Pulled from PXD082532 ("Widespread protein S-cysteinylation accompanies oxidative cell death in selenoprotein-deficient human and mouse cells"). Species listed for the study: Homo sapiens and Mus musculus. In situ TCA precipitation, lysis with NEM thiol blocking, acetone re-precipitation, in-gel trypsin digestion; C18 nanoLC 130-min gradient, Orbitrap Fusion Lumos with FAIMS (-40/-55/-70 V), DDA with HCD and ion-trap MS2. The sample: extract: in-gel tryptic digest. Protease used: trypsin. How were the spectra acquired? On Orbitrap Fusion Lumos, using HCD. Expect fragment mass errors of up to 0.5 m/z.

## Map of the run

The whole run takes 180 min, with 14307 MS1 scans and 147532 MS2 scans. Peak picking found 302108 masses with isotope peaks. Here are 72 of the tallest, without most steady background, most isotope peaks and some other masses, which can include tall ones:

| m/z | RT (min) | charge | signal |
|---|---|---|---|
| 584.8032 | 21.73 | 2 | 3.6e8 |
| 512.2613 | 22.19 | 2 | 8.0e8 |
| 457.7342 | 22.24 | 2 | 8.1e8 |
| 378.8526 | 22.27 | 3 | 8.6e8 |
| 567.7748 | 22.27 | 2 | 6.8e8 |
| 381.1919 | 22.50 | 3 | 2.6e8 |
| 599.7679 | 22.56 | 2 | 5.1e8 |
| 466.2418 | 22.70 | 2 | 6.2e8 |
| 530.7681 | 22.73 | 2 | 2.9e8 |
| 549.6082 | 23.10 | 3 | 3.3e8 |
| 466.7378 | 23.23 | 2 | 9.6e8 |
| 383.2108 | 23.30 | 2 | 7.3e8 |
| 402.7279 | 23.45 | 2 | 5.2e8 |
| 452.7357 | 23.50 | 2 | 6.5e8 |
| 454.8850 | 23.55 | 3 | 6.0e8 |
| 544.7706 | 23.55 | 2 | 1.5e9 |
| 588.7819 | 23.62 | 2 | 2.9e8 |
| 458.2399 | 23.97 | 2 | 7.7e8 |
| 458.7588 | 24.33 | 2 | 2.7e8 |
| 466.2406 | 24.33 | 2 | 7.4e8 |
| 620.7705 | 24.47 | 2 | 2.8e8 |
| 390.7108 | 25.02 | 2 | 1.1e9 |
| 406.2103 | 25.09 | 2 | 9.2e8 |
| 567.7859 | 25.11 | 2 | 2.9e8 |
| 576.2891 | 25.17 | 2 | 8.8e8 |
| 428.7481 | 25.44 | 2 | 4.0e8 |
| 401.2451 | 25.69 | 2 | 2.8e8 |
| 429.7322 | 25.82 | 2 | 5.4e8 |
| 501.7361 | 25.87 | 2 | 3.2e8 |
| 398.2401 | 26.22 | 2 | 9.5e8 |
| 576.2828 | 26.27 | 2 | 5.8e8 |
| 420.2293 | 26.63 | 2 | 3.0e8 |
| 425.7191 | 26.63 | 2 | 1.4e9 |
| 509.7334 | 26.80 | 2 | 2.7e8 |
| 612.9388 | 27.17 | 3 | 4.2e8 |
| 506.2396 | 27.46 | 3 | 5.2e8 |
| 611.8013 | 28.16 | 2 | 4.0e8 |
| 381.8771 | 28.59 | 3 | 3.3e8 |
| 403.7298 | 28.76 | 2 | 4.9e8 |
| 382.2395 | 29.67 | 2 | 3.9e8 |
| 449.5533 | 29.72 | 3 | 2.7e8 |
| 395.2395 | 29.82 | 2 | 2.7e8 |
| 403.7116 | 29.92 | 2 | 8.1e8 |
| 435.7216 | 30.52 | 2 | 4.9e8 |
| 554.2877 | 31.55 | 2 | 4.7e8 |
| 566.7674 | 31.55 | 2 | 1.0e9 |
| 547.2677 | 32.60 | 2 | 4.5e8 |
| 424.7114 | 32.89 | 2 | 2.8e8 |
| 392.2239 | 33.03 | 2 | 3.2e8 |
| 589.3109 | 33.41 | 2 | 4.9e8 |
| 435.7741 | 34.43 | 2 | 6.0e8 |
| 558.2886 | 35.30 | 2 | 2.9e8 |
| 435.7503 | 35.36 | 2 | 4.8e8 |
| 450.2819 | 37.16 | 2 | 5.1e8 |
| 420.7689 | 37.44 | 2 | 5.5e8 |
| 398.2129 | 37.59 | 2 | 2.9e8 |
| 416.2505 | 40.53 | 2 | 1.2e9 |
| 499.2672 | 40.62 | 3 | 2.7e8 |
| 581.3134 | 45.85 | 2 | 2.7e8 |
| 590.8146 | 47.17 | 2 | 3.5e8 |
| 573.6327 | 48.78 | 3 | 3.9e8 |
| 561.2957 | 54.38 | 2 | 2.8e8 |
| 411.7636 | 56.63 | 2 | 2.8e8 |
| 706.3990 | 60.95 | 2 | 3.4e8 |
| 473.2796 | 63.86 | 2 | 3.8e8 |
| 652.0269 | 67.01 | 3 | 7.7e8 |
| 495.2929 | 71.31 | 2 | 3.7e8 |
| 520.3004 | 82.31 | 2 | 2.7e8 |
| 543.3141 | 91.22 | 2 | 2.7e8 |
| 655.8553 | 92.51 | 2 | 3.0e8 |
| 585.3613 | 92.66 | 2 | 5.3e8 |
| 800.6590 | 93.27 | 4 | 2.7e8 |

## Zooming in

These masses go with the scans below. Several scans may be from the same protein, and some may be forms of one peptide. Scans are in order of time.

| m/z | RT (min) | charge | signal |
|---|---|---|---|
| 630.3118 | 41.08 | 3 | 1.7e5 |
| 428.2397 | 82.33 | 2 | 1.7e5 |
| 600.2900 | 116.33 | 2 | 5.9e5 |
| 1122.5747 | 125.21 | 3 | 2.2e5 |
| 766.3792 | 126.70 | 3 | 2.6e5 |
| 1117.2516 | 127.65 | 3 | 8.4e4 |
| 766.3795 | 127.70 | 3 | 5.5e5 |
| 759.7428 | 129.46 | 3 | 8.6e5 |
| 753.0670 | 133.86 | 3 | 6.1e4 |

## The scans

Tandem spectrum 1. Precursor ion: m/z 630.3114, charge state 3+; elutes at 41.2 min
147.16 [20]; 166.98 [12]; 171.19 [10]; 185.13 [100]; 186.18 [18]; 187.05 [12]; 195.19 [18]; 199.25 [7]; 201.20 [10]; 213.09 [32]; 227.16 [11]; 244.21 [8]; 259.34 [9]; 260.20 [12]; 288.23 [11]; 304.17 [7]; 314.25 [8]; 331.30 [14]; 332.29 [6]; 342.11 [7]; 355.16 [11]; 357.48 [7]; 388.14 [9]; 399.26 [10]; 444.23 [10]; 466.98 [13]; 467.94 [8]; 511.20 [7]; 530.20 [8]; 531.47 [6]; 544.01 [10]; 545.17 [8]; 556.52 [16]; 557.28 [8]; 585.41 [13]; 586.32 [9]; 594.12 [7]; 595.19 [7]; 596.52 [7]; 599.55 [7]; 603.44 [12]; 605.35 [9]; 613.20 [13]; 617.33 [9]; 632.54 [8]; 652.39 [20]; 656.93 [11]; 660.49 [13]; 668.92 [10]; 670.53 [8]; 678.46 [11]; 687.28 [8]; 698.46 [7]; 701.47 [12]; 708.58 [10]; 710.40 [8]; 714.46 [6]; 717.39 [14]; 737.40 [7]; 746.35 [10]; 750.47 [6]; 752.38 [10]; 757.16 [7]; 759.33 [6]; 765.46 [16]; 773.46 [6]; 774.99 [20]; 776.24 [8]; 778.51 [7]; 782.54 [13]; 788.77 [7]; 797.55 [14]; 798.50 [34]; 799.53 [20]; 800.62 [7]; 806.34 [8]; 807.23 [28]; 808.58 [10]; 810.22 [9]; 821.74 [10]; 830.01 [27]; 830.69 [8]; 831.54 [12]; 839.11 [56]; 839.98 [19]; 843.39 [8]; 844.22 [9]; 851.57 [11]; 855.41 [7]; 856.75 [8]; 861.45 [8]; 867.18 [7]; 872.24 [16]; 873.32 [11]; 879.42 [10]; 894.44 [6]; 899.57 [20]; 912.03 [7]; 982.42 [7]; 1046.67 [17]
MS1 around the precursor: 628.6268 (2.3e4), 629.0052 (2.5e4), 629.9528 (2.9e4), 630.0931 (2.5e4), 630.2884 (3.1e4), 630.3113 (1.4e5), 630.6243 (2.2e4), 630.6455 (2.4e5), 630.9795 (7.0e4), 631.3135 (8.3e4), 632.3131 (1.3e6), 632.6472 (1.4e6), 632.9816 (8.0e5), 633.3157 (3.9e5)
Likeliest peptide: (+42.01)-AVEEEDKM(+15.99)TPEQLAIK - 85%; something else - 15%
Matched peaks: 147.16 y1, 185.13 a2, 195.19 b2-H2O, 213.09 b2, 260.20 y2, 314.25 a3 or y3-NH3, 331.30 y3, 342.11 b3, 444.23 y4, 687.28 a6, 701.47 y6, 798.50 y7, 799.53 y7 isotope, 839.11 y14^2, 843.39 b7, 872.24 b15^2, 899.57 y8, 1046.67 y9

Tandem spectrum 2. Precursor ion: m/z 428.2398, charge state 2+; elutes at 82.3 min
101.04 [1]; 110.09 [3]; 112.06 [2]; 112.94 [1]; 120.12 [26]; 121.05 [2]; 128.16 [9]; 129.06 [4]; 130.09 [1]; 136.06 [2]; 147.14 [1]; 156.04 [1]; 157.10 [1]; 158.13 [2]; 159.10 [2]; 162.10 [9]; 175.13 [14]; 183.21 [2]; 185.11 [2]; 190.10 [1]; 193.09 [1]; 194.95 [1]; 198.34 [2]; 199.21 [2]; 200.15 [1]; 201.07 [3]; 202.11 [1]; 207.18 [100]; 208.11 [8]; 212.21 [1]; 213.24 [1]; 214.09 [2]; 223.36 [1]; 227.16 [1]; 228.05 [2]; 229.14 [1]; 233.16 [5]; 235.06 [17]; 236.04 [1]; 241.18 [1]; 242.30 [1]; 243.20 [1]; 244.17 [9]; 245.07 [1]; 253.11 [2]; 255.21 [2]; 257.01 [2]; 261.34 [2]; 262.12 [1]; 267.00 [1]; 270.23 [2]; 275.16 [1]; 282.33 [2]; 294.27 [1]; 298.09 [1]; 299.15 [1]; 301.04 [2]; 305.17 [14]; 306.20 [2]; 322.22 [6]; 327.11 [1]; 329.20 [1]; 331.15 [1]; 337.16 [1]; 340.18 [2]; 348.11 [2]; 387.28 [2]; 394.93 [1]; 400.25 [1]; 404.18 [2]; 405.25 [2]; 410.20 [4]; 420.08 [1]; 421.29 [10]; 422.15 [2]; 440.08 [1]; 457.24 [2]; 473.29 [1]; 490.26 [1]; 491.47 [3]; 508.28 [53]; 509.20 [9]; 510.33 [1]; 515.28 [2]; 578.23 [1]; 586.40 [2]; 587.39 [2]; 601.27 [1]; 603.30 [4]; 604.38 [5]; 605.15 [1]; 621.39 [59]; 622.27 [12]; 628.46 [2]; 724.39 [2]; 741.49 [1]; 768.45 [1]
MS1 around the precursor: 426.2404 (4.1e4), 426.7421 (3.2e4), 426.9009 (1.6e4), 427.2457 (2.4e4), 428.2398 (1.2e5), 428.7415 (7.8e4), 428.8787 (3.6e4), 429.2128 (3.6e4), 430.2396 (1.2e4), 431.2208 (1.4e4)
Likeliest peptide: SFLSVFR - 99%
Matched peaks: 120.12 immonium F, 175.13 y1, 207.18 a2, 235.06 b2, 305.17 y2-NH3, 322.22 y2, 404.18 y3-NH3, 421.29 y3, 422.15 y3 isotope, 508.28 y4, 509.20 y4 isotope, 603.30 y5-H2O, 604.38 y5-NH3, 621.39 y5, 622.27 y5 isotope

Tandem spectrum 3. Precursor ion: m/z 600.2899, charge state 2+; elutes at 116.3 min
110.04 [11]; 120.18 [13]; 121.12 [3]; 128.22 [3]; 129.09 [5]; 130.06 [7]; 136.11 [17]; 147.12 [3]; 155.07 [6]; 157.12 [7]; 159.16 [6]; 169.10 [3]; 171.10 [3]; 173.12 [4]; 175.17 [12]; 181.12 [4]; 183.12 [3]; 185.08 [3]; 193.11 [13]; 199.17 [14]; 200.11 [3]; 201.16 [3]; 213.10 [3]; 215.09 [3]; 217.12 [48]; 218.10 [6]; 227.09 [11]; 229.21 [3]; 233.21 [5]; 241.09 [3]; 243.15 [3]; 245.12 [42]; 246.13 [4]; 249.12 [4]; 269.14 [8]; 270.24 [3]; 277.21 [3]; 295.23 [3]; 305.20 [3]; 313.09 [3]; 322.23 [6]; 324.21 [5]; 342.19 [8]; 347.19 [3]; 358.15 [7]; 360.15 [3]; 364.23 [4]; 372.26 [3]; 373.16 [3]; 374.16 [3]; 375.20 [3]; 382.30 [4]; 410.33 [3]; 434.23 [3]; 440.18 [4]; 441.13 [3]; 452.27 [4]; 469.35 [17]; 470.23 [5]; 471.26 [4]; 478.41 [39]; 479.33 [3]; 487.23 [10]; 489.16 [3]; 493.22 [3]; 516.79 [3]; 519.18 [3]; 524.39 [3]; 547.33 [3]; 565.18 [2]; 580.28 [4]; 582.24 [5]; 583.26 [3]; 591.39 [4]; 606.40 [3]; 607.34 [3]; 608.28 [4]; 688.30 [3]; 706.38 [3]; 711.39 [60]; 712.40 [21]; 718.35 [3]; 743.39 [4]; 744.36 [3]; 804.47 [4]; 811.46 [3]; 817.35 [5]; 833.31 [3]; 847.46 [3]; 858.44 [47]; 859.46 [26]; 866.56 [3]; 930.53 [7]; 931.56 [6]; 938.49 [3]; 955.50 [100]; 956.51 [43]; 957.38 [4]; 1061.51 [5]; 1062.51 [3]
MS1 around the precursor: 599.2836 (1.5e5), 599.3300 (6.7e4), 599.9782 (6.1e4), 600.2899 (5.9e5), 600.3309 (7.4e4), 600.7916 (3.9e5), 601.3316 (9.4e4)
Likeliest peptide: (+42.01)-SDPFLEFFR - 80%; something else - 20%
Matched peaks: 120.18 immonium F, 130.06 b1, 157.12 y1-H2O, 175.17 y1, 217.12 a2, 227.09 b2-H2O, 245.12 b2, 305.20 y2-NH3, 322.23 y2, 324.21 b3-H2O, 342.19 b3, 452.27 y3-NH3, 469.35 y3, 470.23 y3 isotope, 478.41 y7^2, 489.16 b4, 580.28 y4-H2O, 711.39 y5, 712.40 y5 isotope, 858.44 y6, 859.46 y6 isotope, 938.49 y7-NH3, 955.50 y7, 956.51 y7 isotope

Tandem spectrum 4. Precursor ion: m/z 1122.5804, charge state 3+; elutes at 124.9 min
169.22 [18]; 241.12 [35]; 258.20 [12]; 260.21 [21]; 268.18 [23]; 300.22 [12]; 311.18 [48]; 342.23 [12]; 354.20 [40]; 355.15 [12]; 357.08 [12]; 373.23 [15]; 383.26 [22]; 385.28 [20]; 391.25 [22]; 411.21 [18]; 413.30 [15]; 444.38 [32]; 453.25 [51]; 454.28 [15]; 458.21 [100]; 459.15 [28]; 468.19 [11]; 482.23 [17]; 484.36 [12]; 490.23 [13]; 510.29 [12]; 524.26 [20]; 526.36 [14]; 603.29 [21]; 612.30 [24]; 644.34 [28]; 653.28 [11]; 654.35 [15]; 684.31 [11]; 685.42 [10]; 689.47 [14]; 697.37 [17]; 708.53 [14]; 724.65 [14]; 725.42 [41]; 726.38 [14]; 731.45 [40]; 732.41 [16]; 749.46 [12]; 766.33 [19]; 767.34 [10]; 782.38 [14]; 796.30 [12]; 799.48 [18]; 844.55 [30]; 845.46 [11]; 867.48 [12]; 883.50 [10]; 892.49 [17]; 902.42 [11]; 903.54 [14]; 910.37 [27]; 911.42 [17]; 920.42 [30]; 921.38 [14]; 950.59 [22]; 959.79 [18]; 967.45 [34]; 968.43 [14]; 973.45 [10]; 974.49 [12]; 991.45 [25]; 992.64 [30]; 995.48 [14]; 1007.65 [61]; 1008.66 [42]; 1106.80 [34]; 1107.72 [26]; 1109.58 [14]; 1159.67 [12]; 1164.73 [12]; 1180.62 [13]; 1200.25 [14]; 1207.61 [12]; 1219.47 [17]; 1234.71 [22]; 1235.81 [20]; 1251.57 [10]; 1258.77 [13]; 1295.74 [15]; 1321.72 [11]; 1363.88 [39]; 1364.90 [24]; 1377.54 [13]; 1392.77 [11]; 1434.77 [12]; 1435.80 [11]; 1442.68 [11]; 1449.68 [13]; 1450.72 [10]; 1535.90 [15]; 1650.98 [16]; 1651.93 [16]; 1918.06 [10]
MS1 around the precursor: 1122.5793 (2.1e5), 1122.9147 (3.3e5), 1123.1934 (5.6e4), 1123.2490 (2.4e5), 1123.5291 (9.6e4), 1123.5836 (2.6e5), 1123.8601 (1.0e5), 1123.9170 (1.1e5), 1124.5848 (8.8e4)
Likeliest peptide: (+26.02)-LGGGM(+15.99)PGLGQGPPTDAPAVDTAEQVYISSLALLK - 90%
Matched peaks: 169.22 a2, 260.21 y2, 311.18 b4, 373.23 y3, 444.38 y4, 458.21 b5, 459.15 b5 isotope, 612.30 b7, 644.34 y6, 697.37 a8, 725.42 b8, 726.38 b8 isotope, 731.45 y7, 732.41 y7 isotope, 782.38 b9, 844.55 y8, 845.46 y8 isotope, 892.49 b10-H2O, 910.37 b10, 911.42 b10 isotope, 959.79 y18^2, 967.45 b11, 968.43 b11 isotope, 1007.65 y9, 1008.66 y9 isotope, 1106.80 y10, 1107.72 y10 isotope, 1200.25 y23^2, 1234.71 y11, 1235.81 y11 isotope, 1363.88 y12, 1364.90 y12 isotope, 1377.54 b15 or y27^2, 1434.77 y13, 1435.80 y13 isotope, 1535.90 y14, 1650.98 y15, 1651.93 y15 isotope, 1918.06 y18

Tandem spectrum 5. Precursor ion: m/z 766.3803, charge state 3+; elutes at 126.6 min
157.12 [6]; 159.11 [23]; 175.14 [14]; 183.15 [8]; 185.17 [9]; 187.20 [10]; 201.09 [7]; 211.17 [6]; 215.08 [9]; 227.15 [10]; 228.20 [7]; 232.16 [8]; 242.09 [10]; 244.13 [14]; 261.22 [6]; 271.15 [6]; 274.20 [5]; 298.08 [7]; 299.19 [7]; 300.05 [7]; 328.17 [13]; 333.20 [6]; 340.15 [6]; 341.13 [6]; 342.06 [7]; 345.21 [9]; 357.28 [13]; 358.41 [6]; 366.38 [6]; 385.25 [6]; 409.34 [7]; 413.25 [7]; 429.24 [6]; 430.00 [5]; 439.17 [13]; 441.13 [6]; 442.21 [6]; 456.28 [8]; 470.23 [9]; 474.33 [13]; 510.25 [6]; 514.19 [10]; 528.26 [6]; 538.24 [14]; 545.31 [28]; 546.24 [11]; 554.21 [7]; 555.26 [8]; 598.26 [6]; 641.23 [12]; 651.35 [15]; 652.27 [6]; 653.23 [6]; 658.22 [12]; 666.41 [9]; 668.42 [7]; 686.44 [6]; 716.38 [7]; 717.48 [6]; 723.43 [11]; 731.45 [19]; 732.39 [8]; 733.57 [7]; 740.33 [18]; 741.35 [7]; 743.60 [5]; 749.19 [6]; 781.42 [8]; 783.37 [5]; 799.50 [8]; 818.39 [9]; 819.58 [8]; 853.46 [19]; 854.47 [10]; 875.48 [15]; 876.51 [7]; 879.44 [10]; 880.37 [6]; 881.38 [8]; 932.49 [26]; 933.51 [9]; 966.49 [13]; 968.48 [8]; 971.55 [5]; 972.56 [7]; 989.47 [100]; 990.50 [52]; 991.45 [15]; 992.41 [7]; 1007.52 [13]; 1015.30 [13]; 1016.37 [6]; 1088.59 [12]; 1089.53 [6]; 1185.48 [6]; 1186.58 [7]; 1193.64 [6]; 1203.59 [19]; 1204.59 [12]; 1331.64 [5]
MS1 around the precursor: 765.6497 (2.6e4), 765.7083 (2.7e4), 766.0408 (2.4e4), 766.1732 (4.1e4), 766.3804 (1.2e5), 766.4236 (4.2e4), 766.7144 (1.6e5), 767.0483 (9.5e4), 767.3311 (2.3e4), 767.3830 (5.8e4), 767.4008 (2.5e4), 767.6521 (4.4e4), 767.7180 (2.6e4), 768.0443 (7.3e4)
Likeliest peptide: SDPLC(+125.05)VLLQDVGGGSWAELGR - 99%
Matched peaks: 157.12 y1-H2O, 159.11 immonium W, 175.14 y1, 185.17 b2-H2O, 232.16 y2, 328.17 y3-NH3, 345.21 y3, 385.25 a4, 413.25 b4, 456.28 y4-H2O, 474.33 y4, 528.26 y5-NH3, 545.31 y5, 546.24 y5 isotope, 641.23 b5, 666.41 y13^2, 731.45 y6, 732.39 y6 isotope, 740.33 b6, 741.35 b6 isotope, 818.39 y7, 853.46 b7, 854.47 b7 isotope, 875.48 y8, 876.51 y8 isotope, 932.49 y9, 933.51 y9 isotope, 966.49 b8, 989.47 y10, 990.50 y10 isotope, 1088.59 y11, 1089.53 y11 isotope, 1186.58 y12-NH3, 1203.59 y12, 1204.59 y12 isotope, 1331.64 y13

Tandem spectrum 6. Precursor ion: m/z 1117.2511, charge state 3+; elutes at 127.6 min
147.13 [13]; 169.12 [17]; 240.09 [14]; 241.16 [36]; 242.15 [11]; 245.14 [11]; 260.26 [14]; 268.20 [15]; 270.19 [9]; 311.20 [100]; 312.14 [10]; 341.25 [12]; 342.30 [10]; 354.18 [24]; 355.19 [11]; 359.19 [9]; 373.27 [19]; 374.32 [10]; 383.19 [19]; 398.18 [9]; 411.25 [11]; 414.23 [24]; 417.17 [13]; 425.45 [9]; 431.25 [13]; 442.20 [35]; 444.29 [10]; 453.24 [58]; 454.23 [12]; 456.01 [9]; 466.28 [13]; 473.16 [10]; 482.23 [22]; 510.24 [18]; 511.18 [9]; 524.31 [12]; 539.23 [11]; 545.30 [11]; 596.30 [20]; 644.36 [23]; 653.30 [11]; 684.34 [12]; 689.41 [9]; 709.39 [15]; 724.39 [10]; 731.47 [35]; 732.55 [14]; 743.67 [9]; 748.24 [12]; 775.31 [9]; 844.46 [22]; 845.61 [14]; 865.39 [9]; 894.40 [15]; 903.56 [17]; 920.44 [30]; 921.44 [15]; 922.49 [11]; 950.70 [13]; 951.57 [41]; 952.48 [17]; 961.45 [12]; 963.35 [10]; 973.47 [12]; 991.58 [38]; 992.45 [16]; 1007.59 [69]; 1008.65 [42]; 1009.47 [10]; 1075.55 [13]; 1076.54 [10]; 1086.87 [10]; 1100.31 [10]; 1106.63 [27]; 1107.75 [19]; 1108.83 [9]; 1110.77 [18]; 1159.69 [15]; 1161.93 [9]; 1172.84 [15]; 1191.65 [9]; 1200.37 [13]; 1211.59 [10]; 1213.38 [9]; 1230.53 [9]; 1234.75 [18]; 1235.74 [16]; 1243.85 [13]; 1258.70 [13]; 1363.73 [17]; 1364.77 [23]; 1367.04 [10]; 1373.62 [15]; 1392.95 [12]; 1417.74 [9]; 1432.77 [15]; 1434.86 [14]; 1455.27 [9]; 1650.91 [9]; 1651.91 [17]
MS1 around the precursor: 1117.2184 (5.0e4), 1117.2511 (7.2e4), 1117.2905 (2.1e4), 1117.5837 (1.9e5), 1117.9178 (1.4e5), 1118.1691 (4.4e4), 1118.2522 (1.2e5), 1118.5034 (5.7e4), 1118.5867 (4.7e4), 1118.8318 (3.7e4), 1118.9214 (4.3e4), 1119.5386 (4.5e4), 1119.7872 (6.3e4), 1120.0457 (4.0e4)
Compared with scan 4, this peptide measures about 15.99 Da lighter. Shared peaks include that scan's y8, y9, y10, y11, y12, y13, y15 and y23^2. Moved by the same mass: that scan's b5 to 442.20, b7 to 596.30, b8 to 709.39, b10 to 894.40, b11 to 951.57.
Likeliest peptide: (+26.02)-LGGGMPGLGQGPPTDAPAVDTAEQVYISSLALLK - 90%
Matched peaks: 147.13 y1, 169.12 a2, 260.26 y2, 311.20 b4, 373.27 y3, 414.23 a5, 442.20 b5, 444.29 y4, 539.23 b6, 596.30 b7, 644.36 y6, 709.39 b8, 731.47 y7, 732.55 y7 isotope, 844.46 y8, 845.61 y8 isotope, 894.40 b10, 951.57 b11, 952.48 b11 isotope, 1007.59 y9, 1008.65 y9 isotope, 1106.63 y10, 1107.75 y10 isotope, 1200.37 y23^2, 1234.75 y11, 1235.74 y11 isotope, 1363.73 y12, 1417.74 y13-NH3, 1432.77 b16, 1434.86 y13, 1455.27 y29^2, 1650.91 y15

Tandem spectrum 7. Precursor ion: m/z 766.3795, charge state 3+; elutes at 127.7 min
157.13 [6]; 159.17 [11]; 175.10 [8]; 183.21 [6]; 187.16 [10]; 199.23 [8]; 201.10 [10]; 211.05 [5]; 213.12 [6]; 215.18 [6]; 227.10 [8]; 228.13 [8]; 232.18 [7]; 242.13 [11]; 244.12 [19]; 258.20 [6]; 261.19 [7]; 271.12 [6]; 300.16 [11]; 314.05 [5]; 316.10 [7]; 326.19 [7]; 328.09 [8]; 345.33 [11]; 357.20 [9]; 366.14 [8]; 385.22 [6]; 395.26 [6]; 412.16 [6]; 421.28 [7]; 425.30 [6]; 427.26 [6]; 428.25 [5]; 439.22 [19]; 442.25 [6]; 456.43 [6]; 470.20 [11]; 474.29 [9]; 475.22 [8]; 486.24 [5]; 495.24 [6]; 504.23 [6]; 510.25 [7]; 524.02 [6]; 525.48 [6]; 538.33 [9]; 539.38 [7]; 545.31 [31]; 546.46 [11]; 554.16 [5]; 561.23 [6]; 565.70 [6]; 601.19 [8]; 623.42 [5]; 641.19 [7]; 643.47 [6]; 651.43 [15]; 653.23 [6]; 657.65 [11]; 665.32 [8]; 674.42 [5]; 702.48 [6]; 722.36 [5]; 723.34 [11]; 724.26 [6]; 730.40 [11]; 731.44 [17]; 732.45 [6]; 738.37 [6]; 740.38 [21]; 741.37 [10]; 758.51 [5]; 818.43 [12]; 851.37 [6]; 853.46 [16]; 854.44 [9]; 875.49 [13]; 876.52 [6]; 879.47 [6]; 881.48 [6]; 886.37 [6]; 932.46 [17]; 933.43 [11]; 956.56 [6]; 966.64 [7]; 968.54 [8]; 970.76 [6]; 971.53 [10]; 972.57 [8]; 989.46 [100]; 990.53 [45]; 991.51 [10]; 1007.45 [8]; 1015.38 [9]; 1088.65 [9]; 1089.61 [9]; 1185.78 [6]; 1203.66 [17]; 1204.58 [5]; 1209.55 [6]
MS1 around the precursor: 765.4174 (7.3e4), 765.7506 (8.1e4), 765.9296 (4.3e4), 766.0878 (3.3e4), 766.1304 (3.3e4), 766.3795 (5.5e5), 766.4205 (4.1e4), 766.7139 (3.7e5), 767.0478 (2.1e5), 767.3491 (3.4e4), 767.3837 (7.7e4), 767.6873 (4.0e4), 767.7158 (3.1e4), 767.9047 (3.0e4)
The same precursor as scan 5. Recurring here: that scan's y5, y6, y7, y8, y9, y10, y11 and y12.
Likeliest peptide: SDPLC(+125.05)VLLQDVGGGSWAELGR - 99%
Matched peaks: 157.13 y1-H2O, 159.17 immonium W, 175.10 y1 or a2, 215.18 y2-NH3, 232.18 y2, 300.16 b3, 345.33 y3, 395.26 b4-H2O, 474.29 y4, 495.24 y10^2, 545.31 y5, 546.46 y5 isotope, 722.36 b6-H2O, 723.34 y14^2 or b6-NH3, 731.44 y6, 732.45 y6 isotope, 740.38 b6, 741.37 b6 isotope, 818.43 y7, 853.46 b7, 854.44 b7 isotope, 875.49 y8, 876.52 y8 isotope, 932.46 y9, 933.43 y9 isotope, 966.64 b8, 971.53 y10-H2O, 989.46 y10, 990.53 y10 isotope, 1088.65 y11, 1203.66 y12, 1204.58 y12 isotope, 1209.55 b10

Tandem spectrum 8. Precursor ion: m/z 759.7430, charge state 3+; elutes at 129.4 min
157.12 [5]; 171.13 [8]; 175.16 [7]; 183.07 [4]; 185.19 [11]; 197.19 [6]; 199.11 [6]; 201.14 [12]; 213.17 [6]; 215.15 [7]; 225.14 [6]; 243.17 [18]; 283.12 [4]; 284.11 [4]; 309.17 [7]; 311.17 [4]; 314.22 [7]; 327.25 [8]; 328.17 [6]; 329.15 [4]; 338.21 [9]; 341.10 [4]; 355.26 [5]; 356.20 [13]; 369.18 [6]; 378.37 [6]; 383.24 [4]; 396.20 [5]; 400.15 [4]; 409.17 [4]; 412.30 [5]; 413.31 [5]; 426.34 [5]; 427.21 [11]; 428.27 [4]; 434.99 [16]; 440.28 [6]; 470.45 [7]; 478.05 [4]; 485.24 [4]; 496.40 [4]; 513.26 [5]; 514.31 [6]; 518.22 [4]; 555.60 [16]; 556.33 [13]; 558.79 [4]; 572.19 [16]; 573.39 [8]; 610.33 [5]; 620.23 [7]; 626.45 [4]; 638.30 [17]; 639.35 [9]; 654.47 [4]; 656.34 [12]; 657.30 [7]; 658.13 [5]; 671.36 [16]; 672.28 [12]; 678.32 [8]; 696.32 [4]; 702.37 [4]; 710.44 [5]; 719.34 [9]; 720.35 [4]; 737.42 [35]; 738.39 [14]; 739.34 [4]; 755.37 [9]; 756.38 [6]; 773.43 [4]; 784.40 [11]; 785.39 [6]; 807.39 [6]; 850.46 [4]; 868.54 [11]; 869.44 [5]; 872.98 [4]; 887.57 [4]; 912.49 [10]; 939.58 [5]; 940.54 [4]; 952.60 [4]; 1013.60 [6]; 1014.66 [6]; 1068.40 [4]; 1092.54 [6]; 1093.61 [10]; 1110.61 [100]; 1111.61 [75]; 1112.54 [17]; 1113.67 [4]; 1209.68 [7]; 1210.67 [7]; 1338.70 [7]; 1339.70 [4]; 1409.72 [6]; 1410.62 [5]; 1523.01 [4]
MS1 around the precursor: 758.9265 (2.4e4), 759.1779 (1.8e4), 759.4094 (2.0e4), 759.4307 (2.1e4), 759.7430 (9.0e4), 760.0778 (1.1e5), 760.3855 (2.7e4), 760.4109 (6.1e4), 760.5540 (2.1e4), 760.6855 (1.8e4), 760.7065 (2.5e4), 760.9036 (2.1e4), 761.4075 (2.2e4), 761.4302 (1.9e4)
Likeliest peptide: (+42.01)-EALAQTVLAEVPTQLVSYFR - 60%; something else - 40%
Matched peaks: 157.12 y1-H2O, 175.16 y1, 215.15 a2, 225.14 b2-H2O, 243.17 b2 or y3^2, 338.21 b3-H2O, 356.20 b3, 427.21 b4, 428.27 b4 isotope, 434.99 b8^2, 485.24 y3, 572.19 y4, 638.30 b6-H2O, 656.34 b6, 657.30 b6 isotope, 671.36 y5, 737.42 b7-H2O, 755.37 b7, 784.40 y6, 785.39 y6 isotope, 850.46 b8-H2O, 868.54 b8, 869.44 b8 isotope, 912.49 y7, 939.58 b9, 940.54 b9 isotope, 1013.60 y8, 1092.54 y9-H2O, 1093.61 y9-NH3, 1110.61 y9, 1111.61 y9 isotope, 1209.68 y10, 1210.67 y10 isotope, 1338.70 y11, 1339.70 y11 isotope, 1409.72 y12, 1410.62 y12 isotope

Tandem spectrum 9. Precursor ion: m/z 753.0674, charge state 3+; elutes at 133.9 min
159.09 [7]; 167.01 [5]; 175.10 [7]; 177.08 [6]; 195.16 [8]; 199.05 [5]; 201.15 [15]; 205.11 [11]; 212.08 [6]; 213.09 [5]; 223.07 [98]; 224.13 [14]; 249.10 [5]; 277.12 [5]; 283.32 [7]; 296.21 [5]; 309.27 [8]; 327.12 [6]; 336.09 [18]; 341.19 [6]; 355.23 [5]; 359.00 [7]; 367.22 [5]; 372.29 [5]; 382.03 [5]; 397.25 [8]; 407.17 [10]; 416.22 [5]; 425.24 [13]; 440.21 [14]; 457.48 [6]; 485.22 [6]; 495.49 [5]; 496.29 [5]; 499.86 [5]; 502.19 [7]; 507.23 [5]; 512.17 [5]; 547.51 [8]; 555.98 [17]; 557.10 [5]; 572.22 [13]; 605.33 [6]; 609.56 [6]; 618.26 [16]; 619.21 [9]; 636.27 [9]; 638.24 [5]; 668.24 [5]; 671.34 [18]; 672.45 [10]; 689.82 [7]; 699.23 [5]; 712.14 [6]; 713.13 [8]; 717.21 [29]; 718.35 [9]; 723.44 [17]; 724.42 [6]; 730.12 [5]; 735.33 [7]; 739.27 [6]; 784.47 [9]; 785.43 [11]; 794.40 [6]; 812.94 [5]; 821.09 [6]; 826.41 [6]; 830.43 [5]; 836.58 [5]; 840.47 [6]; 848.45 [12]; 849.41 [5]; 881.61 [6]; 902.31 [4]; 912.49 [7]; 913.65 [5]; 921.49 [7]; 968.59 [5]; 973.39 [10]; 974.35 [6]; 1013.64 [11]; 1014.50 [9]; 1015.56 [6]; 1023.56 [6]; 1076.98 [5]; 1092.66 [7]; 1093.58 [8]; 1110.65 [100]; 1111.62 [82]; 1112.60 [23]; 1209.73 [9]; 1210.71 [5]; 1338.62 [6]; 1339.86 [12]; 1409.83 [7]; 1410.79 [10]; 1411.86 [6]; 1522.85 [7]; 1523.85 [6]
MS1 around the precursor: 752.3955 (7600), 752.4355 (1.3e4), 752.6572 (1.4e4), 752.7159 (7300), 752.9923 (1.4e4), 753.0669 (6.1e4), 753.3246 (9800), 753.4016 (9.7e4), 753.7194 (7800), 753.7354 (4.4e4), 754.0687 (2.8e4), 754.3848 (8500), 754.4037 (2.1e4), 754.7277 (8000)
Likeliest peptide: EALAQTVLAEVPTQLVSYFR + a sodium ion in place of a proton (+21.982 Da) (site open) - 90%
Matched peaks: 175.10 y1, 195.16 a2, 205.11 b2-H2O, 223.07 b2, 336.09 b3, 407.17 b4, 485.22 y3, 555.98 y9^2, 572.22 y4, 605.33 y10^2, 618.26 b6-H2O, 619.21 b6-H2O isotope, 636.27 b6, 671.34 y5, 672.45 y5 isotope, 735.33 b7, 784.47 y6, 830.43 b8-H2O, 848.45 b8, 849.41 b8 isotope, 912.49 y7, 968.59 b18^2, 1013.64 y8, 1014.50 y8 isotope, 1092.66 y9-H2O, 1093.58 y9-NH3, 1110.65 y9, 1111.62 y9 isotope, 1209.73 y10, 1210.71 y10 isotope, 1338.62 y11, 1409.83 y12, 1522.85 y13, 1523.85 y13 isotope

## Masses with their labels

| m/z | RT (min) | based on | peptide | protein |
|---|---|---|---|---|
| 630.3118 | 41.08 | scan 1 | (+42.01)-AVEEEDKM(+15.99)TPEQLAIK | PSMD14 |
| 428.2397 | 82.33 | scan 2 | SFLSVFR | RAD9A (or a close relative) |
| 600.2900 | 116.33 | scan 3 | (+42.01)-SDPFLEFFR (uncertain) | CPNE1, if the peptide is right |
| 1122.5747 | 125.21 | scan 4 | (+26.02)-LGGGM(+15.99)PGLGQGPPTDAPAVDTAEQVYISSLALLK | PSMD14 |
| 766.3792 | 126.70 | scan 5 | SDPLC(+125.05)VLLQDVGGGSWAELGR | CPNE1 |
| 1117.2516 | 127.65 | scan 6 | (+26.02)-LGGGMPGLGQGPPTDAPAVDTAEQVYISSLALLK | PSMD14 |
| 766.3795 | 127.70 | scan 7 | SDPLC(+125.05)VLLQDVGGGSWAELGR | CPNE1 |
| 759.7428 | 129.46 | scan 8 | (+42.01)-EALAQTVLAEVPTQLVSYFR (uncertain) | CPNE1, if the peptide is right |
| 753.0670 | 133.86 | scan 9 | EALAQTVLAEVPTQLVSYFR + a sodium ion in place of a proton (+21.982 Da) (site open) | CPNE1 |

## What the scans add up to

- Scans 1, 4 and 6: 2 peptides of 26S proteasome non-ATPase regulatory subunit 14 (PSMD14, O00487, Homo sapiens). These scans cover residues 7-40 and 258-273 of its 310 residues.
- Scans 5, 7 and 9: 2 peptides of Copine-1 (CPNE1, Q99829, Homo sapiens). These scans cover residues 26-46 and 495-514 of its 537 residues. Scans 3 and 8 may belong here too.